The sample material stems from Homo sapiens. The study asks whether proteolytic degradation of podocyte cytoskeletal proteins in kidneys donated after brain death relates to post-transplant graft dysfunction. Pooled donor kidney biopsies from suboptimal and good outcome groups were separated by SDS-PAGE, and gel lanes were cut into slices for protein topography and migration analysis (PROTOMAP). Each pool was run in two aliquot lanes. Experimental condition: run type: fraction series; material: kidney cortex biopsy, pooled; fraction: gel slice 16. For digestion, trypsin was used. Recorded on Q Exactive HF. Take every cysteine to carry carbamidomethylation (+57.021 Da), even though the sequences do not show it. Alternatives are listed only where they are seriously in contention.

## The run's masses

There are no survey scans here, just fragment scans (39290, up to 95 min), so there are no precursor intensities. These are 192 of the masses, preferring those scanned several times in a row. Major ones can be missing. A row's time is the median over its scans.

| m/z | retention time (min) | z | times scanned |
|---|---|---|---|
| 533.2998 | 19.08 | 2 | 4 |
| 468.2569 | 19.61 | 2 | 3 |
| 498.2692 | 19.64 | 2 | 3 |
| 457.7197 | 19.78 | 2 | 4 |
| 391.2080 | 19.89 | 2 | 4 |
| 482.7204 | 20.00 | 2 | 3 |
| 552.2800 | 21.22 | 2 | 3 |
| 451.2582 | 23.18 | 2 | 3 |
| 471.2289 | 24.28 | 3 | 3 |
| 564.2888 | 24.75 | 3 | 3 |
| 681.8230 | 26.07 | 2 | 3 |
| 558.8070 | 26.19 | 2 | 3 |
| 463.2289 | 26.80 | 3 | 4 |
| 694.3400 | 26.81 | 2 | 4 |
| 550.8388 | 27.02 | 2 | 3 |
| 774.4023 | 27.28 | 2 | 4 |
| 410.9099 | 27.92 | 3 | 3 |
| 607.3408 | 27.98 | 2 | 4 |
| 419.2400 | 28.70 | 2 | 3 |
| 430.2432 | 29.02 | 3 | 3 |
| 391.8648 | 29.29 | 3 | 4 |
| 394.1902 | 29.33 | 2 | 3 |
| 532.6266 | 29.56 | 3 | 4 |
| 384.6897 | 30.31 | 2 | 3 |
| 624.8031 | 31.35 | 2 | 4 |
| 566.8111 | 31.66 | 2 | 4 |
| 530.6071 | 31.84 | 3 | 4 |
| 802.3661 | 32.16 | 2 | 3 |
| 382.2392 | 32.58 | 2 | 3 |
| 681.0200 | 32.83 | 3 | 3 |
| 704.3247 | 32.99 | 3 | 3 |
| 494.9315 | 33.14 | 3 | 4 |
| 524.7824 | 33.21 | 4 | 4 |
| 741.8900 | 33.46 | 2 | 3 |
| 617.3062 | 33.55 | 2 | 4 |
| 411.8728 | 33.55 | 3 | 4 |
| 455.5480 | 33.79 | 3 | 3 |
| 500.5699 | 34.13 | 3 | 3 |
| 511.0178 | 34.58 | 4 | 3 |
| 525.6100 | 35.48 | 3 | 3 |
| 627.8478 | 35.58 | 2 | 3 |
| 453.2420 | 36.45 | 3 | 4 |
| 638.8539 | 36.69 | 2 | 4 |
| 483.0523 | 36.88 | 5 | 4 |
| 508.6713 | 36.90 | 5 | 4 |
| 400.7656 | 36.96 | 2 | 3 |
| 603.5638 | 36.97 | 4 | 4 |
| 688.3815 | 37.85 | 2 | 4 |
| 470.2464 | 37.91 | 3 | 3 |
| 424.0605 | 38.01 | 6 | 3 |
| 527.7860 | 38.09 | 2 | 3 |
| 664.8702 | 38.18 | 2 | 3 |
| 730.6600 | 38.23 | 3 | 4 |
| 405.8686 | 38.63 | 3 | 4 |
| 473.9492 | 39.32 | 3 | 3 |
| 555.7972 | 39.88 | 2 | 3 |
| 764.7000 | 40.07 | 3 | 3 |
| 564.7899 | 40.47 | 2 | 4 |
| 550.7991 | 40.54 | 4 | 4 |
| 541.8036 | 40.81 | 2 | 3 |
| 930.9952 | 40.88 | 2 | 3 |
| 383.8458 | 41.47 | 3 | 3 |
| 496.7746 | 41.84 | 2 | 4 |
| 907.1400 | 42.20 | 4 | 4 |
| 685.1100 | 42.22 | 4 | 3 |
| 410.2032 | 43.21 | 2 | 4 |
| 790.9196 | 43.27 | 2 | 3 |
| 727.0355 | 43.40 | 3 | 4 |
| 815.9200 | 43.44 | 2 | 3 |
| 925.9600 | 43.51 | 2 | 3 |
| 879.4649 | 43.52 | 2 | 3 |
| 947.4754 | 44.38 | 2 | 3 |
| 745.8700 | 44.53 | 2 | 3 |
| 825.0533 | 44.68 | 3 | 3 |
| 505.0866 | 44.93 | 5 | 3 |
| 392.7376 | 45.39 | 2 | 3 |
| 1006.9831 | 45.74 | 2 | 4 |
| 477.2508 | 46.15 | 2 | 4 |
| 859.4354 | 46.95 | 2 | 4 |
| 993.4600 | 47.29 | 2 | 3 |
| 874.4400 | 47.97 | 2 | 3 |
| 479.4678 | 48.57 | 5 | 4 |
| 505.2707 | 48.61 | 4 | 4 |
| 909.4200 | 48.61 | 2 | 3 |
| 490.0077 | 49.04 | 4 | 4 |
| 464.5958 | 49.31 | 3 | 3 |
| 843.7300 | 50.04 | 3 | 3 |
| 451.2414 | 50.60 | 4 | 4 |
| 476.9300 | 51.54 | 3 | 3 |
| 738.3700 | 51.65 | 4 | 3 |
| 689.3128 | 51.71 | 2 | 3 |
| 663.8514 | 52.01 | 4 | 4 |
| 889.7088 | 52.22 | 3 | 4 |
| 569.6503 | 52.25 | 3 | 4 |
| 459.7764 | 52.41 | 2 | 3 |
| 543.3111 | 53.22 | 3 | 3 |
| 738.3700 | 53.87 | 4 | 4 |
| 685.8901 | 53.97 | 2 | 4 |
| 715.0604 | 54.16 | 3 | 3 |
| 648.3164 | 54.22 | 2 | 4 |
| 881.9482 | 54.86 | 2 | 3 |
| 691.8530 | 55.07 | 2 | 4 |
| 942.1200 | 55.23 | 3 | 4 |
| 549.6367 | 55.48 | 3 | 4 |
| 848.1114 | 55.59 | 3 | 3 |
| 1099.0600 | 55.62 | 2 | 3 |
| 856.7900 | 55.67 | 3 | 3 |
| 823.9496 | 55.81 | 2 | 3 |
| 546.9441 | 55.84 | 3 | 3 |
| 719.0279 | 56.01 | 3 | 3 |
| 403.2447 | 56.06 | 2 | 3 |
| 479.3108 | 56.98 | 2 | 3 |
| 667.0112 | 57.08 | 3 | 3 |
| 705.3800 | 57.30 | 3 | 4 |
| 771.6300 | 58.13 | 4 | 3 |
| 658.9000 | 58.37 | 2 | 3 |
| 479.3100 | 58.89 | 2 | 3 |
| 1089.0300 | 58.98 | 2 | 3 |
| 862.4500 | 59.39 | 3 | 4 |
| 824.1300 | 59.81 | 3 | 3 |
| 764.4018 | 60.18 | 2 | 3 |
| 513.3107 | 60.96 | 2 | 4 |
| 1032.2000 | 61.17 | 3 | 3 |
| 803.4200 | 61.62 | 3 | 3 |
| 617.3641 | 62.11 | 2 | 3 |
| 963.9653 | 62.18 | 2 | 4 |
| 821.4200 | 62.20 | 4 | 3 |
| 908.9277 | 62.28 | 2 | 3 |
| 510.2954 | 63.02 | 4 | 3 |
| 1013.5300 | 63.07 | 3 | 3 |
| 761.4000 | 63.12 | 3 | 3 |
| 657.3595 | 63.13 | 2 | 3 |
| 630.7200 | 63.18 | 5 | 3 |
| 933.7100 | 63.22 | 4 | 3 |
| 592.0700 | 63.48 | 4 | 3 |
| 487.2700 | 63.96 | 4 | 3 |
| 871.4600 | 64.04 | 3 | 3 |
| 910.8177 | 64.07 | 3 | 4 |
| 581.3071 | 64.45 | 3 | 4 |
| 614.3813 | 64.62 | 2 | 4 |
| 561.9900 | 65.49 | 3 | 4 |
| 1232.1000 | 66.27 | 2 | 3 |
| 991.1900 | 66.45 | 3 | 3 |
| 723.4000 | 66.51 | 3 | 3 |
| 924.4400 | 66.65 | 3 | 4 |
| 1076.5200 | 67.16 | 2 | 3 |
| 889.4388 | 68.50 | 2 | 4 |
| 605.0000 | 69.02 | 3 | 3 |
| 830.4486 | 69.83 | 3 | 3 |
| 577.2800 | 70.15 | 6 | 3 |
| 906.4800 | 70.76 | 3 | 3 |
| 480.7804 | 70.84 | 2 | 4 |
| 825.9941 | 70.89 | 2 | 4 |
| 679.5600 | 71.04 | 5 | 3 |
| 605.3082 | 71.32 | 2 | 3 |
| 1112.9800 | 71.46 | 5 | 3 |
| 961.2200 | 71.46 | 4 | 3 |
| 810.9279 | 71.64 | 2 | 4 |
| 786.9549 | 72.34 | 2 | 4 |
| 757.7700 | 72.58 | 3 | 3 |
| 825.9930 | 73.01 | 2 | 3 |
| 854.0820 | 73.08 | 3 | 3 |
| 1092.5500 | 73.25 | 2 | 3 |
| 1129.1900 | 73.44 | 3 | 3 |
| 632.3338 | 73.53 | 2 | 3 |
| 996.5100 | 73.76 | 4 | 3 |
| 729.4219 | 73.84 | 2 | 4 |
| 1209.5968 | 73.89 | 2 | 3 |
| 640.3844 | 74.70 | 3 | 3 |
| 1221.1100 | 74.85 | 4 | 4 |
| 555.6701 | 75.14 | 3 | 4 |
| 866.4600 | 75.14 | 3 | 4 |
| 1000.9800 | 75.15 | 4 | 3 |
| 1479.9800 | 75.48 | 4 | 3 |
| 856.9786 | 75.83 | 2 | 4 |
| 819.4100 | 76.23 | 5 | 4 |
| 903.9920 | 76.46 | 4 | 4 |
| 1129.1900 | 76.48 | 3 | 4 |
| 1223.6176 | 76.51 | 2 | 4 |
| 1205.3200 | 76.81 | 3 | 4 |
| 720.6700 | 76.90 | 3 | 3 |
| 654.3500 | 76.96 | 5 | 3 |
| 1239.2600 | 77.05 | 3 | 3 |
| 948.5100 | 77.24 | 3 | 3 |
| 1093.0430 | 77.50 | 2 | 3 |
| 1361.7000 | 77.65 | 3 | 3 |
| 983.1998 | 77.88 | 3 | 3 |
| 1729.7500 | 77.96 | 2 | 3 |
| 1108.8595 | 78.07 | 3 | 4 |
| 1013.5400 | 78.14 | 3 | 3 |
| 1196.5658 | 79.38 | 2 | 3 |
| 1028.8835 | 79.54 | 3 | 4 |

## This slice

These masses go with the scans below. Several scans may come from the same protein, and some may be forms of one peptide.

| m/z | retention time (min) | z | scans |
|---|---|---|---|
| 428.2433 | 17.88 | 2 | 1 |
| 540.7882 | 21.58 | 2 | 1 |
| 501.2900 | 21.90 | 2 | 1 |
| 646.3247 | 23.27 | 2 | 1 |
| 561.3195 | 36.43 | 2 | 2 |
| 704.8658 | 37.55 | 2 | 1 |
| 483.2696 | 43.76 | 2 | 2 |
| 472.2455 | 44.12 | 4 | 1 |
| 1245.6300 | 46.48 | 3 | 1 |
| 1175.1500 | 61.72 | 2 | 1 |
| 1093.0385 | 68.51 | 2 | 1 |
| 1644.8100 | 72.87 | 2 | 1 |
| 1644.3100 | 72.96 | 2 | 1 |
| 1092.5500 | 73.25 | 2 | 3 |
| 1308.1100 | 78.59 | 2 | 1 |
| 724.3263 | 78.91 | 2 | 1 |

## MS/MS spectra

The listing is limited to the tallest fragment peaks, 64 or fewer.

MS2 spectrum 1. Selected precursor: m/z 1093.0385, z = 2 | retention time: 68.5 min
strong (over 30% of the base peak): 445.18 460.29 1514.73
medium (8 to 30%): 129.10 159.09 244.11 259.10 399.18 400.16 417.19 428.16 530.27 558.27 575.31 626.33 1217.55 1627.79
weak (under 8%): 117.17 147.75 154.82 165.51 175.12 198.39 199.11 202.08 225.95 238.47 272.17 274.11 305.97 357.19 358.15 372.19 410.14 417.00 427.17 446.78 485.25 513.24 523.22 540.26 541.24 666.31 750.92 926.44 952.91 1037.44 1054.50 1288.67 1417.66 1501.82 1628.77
Assignments:
y1	175.12
y4	460.29
y5	575.31
y8	926.44
y9	1054.50
y10	1217.55
y12	1417.66
y13	1514.73
y14	1627.79
b2	202.08
b3	259.10
b4	445.18
b5	558.27
b4-H2O	427.17
b4-NH3	428.16
b5-H2O	540.26
b5-NH3	541.24
a4	417.19
a5	530.27
internal-PT	199.11
internal-GW	244.11
internal-GWI	357.19
internal-NGW	358.15
Imm-W	159.09
Proposed peptide: SNGWILPTVYQGMYN(deam)AITR 99%
Source protein: Aldo-keto reductase family 7 member A3 (AKR7A3, O95154)

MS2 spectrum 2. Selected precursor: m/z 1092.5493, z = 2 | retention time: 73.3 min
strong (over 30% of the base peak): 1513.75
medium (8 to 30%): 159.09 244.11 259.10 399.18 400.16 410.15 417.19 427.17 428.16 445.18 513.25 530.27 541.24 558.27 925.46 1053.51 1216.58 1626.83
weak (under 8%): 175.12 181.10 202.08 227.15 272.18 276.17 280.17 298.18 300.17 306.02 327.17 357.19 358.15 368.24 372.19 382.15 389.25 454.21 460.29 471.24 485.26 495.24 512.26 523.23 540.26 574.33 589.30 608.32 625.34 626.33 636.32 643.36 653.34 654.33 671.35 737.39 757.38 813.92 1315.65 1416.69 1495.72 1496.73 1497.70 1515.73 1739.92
Against scan 1, this peptide measures about 0.98 Da lighter. Recurring here: that scan's b2, b3, b4, b5, y1 and y4. Moved by the same mass: scan 1's y5 to 574.33, y8 to 925.46, y9 to 1053.51, y10 to 1216.58, y12 to 1416.69.
Assignments:
y1	175.12
y2	276.17
y3	389.25
y4	460.29
y5	574.33
y6	737.39
y8	925.46
y9	1053.51
y10	1216.58
y11	1315.65
y12	1416.69
y13	1513.75
y13²⁺	757.38
y14	1626.83
y14²⁺	813.92
y15	1739.92
b2	202.08
b3	259.10
b4	445.18
b5	558.27
b6	671.35
y13-H2O	1495.72
y13-NH3	1496.73
b4-H2O	427.17
b4-NH3	428.16
b5-H2O	540.26
b5-NH3	541.24
b6-H2O	653.34
b6-NH3	654.33
a4	417.19
a5	530.27
a6	643.36
internal-GW	244.11
internal-WI-CO	272.18
internal-PTV-H2O	280.17
internal-PTV	298.18
internal-WI	300.17
internal-GWI	357.19
internal-NGW	358.15
internal-NGWI	471.24
internal-PTVYQ	589.30
Imm-W	159.09
Proposed peptide: SNGWILPTVYQGMYNAITR 99%
Source protein: Aldo-keto reductase family 7 member A3 (AKR7A3, O95154)

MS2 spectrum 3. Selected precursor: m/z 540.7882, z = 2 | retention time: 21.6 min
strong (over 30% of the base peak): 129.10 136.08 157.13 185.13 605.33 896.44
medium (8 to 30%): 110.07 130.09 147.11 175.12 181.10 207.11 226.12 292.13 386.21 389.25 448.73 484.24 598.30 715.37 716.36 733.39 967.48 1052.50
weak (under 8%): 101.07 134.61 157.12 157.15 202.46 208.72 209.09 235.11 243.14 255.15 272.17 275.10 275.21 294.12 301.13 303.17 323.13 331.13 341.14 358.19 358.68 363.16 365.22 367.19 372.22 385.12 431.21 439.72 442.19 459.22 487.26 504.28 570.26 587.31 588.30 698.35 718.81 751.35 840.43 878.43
Assignments:
y1	147.11
y2	275.21
y3	389.25
y4	504.28
y5	605.33
y5²⁺	303.17
y6	733.39
y6²⁺	367.19
y7	896.44
y7²⁺	448.73
y8	967.48
y8²⁺	484.24
b2	185.13
y1-H2O	129.10
y1-NH3	130.09
y3-NH3	372.22
y4-NH3	487.26
y5-H2O	587.31
y5-NH3	588.30
y6-H2O	715.37
y6-NH3	716.36
y6-H2O²⁺	358.19
y6-NH3²⁺	358.68
y7-H2O	878.43
y7-H2O²⁺	439.72
b4-NH3	459.22
a2	157.13
internal-AY-CO	207.11
internal-AY	235.11
internal-NK	243.14
internal-YQ	292.13
internal-TDN	331.13
internal-AYQ	363.16
Imm-Q	101.07
Imm-Y	136.08
Proposed peptide: LAYQTDNKK 99%
Source protein: Tetratricopeptide repeat protein 19, mitochondrial (TTC19, Q6DKK2)

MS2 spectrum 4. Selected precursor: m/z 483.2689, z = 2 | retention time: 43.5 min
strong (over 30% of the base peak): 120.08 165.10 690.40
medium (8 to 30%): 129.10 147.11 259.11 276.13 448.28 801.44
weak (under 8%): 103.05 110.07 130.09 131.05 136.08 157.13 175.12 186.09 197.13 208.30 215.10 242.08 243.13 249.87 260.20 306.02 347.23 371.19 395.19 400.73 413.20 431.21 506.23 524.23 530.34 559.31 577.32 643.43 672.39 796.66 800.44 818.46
Assignments:
y1	147.11
y2	260.20
y3	347.23
y4	448.28
y5	577.32
y6	690.40
y7	818.46
b2	276.13
y1-H2O	129.10
y1-NH3	130.09
y5-H2O	559.31
y6-H2O	672.39
y7-H2O	800.44
y7-NH3	801.44
y7-H2O²⁺	400.73
b2-NH3	259.11
internal-LE	243.13
internal-QLE	371.19
internal-LETS	431.21
Imm-F	120.08
Proposed peptide: FQLETSLK 99%
Source protein: Aldo-keto reductase family 7 member A3 (AKR7A3, O95154)

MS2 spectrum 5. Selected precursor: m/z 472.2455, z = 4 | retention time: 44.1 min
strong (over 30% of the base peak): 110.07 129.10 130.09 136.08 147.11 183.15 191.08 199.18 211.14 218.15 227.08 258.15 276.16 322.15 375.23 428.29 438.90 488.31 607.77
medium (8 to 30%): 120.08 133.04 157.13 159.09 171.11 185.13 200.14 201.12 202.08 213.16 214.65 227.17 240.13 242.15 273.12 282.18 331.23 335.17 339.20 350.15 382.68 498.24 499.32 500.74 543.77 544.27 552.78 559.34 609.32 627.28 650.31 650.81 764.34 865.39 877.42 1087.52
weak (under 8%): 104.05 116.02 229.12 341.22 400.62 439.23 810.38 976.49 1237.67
Assignments:
y1	147.11
y2	276.16
y3	375.23
y4	488.31
y5	559.34
b2	350.15
b9²⁺	607.77
y1-H2O	129.10
y1-NH3	130.09
y2-H2O	258.15
a2	322.15
internal-GIA	242.15
Imm-H	110.07
Imm-F	120.08
Imm-Y	136.08
Imm-W	159.09
Proposed peptide: YWKEHHFEGIALVEK 99%
Source protein: Aldo-keto reductase family 7 member A3 (AKR7A3, O95154)

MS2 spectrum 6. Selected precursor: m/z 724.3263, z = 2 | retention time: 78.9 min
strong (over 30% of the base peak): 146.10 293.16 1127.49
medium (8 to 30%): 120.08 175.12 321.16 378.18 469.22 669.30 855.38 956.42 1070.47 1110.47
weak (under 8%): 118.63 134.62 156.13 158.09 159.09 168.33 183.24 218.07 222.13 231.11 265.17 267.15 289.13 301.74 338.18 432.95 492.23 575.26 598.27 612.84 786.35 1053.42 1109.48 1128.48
Assignments:
y1	175.12
y2	338.18
y3	469.22
y4	598.27
y5	669.30
y6	855.38
y7	956.42
y8	1070.47
y9	1127.49
b2	321.16
b3	378.18
b9	1110.47
y1-NH3	158.09
y9-H2O	1109.48
b5-H2O	575.26
a1	146.10
a2	293.16
Imm-F	120.08
Imm-W	159.09
Proposed peptide: (+26)-FFGNTWAEMYR 70%
Source protein: Aldo-keto reductase family 7 member A3 (AKR7A3, O95154), if the peptide is right

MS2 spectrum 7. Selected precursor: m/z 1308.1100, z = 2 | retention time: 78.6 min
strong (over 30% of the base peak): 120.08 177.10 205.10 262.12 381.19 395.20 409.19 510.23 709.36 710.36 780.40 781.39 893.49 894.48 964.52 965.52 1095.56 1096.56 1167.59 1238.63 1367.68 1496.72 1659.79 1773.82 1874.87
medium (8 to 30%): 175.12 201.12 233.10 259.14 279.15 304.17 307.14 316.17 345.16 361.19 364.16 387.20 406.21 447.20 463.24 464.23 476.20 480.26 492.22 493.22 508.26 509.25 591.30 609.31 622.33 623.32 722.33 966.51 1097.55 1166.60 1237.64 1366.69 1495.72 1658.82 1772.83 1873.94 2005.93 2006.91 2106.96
Assignments:
y1	175.12
y3	395.20
y4	509.25
y5	622.33
y6	709.36
y7	780.40
y8	893.49
y9	964.52
y10	1095.56
y11	1166.60
y12	1237.64
y13	1366.69
y18	2006.91
b2	205.10
b3	262.12
b4	409.19
b5	508.26
b6	609.31
b20	2106.96
y4-NH3	492.22
b6-H2O	591.30
a2	177.10
a4	381.19
a5	480.26
internal-VT	201.12
internal-GFV	304.17
Imm-F	120.08
y9 M+1	965.52
y10 M+1	1096.56
Proposed peptide: GFGFVTM(ox)TNYDEAAMAIASLNGYR 90%
Source protein: ELAV-like protein 4 (ELAVL4, P26378) (or a close relative)

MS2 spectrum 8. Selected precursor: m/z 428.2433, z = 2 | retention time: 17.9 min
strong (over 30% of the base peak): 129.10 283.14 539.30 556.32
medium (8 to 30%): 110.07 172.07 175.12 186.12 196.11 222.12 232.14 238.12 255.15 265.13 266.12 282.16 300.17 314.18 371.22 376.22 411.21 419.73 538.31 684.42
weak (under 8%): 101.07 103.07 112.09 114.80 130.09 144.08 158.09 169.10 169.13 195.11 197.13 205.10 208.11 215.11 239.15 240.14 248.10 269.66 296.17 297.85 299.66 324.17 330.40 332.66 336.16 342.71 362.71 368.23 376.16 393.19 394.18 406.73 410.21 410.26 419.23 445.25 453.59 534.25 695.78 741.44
Assignments:
y1	175.12
y2	232.14
y5	556.32
y6	684.42
y6²⁺	342.71
y7	741.44
y7²⁺	371.22
b2	172.07
b3	300.17
y1-NH3	158.09
y2-NH3	215.11
y3-NH3	314.18
y5-NH3	539.30
y7-NH3²⁺	362.71
b3-H2O	282.16
b3-NH3	283.14
b4-H2O	410.21
a2	144.08
p-NH3²⁺	419.73
internal-PV-CO	169.13
internal-GK	186.12
internal-PV	197.13
Imm-Q	101.07
Imm-R-NH3	112.09
Proposed peptide: NGKQPVGR 98%
Source protein: Aldo-keto reductase family 7 member A3 (AKR7A3, O95154)

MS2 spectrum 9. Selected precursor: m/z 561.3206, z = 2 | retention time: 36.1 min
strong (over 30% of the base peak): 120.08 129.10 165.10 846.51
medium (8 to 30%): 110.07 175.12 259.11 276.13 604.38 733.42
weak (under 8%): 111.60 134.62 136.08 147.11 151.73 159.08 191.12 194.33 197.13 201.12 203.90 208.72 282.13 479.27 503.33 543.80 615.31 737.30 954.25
Relative to scan 4, the neutral mass is about 156.10 Da heavier. Recurring here: that scan's b2. Moved by the same mass: that scan's y3 to 503.33 (y4 here), y4 to 604.38 (y5 here), y5 to 733.42 (y6 here), y6 to 846.51 (y7 here).
Assignments:
y1	175.12
y4	503.33
y5	604.38
y6	733.42
y7	846.51
b2	276.13
y8-NH3²⁺	479.27
b2-NH3	259.11
internal-SL	201.12
Imm-F	120.08
Proposed peptide: FQLETSLKR 99%
Source protein: Aldo-keto reductase family 7 member A3 (AKR7A3, O95154)

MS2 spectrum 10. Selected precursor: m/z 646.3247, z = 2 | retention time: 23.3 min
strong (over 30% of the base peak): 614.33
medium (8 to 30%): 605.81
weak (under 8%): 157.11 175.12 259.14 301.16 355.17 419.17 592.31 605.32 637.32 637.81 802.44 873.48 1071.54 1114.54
Assignments:
y1	175.12
y8	802.44
y9	873.48
b3	419.17
y1-H2O	157.11
y2-NH3	259.14
y11-CH4SO	1071.54
b3-CH4SO	355.17
p-CH4SO²⁺	614.33
p-H2O²⁺	637.32
p-NH3²⁺	637.81
Proposed peptide: RM(ox)DAPTSAAVTR 90%
Source protein: Aldo-keto reductase family 7 member A3 (AKR7A3, O95154) (or a close relative)

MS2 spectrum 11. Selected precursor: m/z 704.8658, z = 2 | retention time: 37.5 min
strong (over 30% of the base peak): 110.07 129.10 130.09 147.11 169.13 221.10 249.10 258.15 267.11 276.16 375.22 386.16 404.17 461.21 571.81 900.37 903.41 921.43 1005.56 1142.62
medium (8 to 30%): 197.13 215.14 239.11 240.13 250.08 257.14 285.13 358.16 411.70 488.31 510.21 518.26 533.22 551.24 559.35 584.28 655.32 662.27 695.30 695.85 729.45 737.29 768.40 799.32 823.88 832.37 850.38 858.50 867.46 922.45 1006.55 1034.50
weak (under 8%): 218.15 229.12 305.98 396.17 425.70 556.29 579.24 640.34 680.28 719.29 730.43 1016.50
Relative to scan 5, the neutral mass is about 477.24 Da lighter. The peaks in common include scan 5's y1, y2, y3, y4 and y5.
Assignments:
y1	147.11
y2	276.16
y3	375.22
y4	488.31
y5	559.35
y7	729.45
y8	858.50
y9	1005.56
y10	1142.62
y10²⁺	571.81
y11²⁺	640.34
b2	267.11
b3	404.17
b4	551.24
b5	680.28
b6	737.29
b7	850.38
b7²⁺	425.70
b8	921.43
b8²⁺	461.21
b9	1034.50
y1-H2O	129.10
y1-NH3	130.09
y2-H2O	258.15
b2-H2O	249.10
b3-H2O	386.16
b4-H2O	533.22
b5-H2O	662.27
b6-H2O	719.29
b7-H2O	832.37
b8-H2O	903.41
b9-H2O	1016.50
a2	239.11
internal-VE	229.12
internal-HF-CO	257.14
internal-HF	285.13
Imm-H	110.07
Proposed peptide: EHHFEGIALVEK 99%
Source protein: Aldo-keto reductase family 7 member A3 (AKR7A3, O95154) (or a close relative)

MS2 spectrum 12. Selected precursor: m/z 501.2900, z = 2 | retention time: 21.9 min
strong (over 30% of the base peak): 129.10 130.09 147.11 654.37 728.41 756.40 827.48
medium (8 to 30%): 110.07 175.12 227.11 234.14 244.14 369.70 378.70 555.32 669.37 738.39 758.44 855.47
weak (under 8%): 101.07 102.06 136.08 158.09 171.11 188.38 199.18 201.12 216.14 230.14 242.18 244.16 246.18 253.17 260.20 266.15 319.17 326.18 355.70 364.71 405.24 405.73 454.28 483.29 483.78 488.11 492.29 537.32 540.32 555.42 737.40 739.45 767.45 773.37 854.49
Assignments:
y1	147.11
y2	246.18
y7	758.44
b2	244.14
b4	454.28
b5	555.32
b6	669.37
b7	756.40
b7²⁺	378.70
b8	855.47
y1-H2O	129.10
y1-NH3	130.09
b2-NH3	227.11
b5-H2O	537.32
b6-H2O²⁺	326.18
b7-H2O	738.39
b7-H2O²⁺	369.70
a7	728.41
a8	827.48
p-H2O²⁺	492.29
Proposed peptide: SRPLTNSVK 99%
Source protein: Tetratricopeptide repeat protein 19, mitochondrial (TTC19, Q6DKK2)

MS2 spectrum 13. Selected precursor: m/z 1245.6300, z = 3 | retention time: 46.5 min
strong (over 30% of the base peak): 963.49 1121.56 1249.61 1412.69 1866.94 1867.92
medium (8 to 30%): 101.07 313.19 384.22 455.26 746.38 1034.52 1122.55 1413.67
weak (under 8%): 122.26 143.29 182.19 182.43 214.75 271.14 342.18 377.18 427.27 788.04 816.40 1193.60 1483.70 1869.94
Assignments:
y9	963.49
y10	1034.52
y11	1121.56
y13	1249.61
y14	1412.69
y15	1483.70
y19	1866.94
b15	1867.92
internal-QAA	271.14
internal-ALQ	313.19
internal-ALQA	384.22
Imm-Q	101.07
Proposed peptide: YWKEHHFEGIALVEKALQAAYGASAPSMTSATLR as its M+1 isotope 55%; else YWKEHHFEGIALVEKALQ(deam)AAYGASAPSMTSATLR 5%
Source protein: Aldo-keto reductase family 7 member A3 (AKR7A3, O95154), if the peptide is right

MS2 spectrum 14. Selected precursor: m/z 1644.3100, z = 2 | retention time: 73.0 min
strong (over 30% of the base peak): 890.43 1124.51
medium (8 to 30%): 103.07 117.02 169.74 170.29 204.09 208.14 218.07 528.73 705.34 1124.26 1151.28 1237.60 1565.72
Assignments:
y7	705.34
y9	890.43
y11	1124.51
y12	1237.60
Proposed peptide: ELQAGTPLSLFGDTYETQVIAYGQGSSEGLR 60%
Source protein: 3-hydroxyanthranilate 3,4-dioxygenase (HAAO, P46952), if the peptide is right

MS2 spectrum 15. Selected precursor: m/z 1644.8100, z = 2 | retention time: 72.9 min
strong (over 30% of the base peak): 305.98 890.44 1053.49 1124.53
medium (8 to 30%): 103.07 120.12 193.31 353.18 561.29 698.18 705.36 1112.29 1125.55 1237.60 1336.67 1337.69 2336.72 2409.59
Assignments:
y5	561.29
y10	1053.49
y11	1124.53
y12	1237.60
y13	1336.67
b3-H2O	353.18
Proposed peptide: ELQAGTPLSLFGDTYETQVIAYGQGSSEGLR as its M+1 isotope 55%
Source protein: 3-hydroxyanthranilate 3,4-dioxygenase (HAAO, P46952), if the peptide is right

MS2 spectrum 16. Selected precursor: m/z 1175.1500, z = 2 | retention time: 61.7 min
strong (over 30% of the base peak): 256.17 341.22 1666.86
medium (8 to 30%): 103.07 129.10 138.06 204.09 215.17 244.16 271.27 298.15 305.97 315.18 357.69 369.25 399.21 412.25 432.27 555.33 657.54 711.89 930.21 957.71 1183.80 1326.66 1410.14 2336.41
Assignments:
y2	244.16
y3	341.22
y4	412.25
y16	1666.86
b3	256.17
b4	369.25
b5	555.33
y1-H2O	129.10
internal-WK	315.18
Proposed peptide: AAILWKPGAPFSIEEVEVAPPK 90%
Source protein: Alcohol dehydrogenase 6 (ADH6, P28332)

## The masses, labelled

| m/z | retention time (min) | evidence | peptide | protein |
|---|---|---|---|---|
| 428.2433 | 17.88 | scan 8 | NGKQPVGR | AKR7A3 |
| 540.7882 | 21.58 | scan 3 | LAYQTDNKK | TTC19 |
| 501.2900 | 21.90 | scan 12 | SRPLTNSVK | TTC19 |
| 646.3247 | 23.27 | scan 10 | RM(ox)DAPTSAAVTR | AKR7A3 (or a close relative) |
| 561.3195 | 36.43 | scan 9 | FQLETSLKR | AKR7A3 |
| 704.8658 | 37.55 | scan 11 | EHHFEGIALVEK | AKR7A3 (or a close relative) |
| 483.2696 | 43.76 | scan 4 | FQLETSLK | AKR7A3 |
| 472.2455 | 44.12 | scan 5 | YWKEHHFEGIALVEK | AKR7A3 |
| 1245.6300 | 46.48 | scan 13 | YWKEHHFEGIALVEKALQAAYGASAPSMTSATLR as its M+1 isotope (uncertain) | AKR7A3, if the peptide is right |
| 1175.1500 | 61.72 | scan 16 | AAILWKPGAPFSIEEVEVAPPK | ADH6 |
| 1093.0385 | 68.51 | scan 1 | SNGWILPTVYQGMYN(deam)AITR | AKR7A3 |
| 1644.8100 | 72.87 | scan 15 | ELQAGTPLSLFGDTYETQVIAYGQGSSEGLR as its M+1 isotope (uncertain) | HAAO, if the peptide is right |
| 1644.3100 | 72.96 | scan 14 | ELQAGTPLSLFGDTYETQVIAYGQGSSEGLR (uncertain) | HAAO, if the peptide is right |
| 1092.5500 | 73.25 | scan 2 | SNGWILPTVYQGMYNAITR | AKR7A3 |
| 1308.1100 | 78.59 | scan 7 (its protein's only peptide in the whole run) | GFGFVTM(ox)TNYDEAAMAIASLNGYR | ELAVL4 (or a close relative) (rests on one peptide) |
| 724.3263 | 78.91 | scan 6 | (+26)-FFGNTWAEMYR (uncertain) | AKR7A3, if the peptide is right |

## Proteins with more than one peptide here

- Scans 1, 2, 4, 5, 8, 9, 10 and 11: 7 peptides of Aldo-keto reductase family 7 member A3 (AKR7A3, O95154). These scans cover residues 22-33, 93-101, 159-177, 215-222 and 236-250 of its 331 residues. 2 of the peptides could also come from a close relative. Scans 6 and 13 may belong here too.
- Scans 3 and 12: 2 peptides of Tetratricopeptide repeat protein 19, mitochondrial (TTC19, Q6DKK2). These scans cover residues 125-133 and 371-379 of its 380 residues.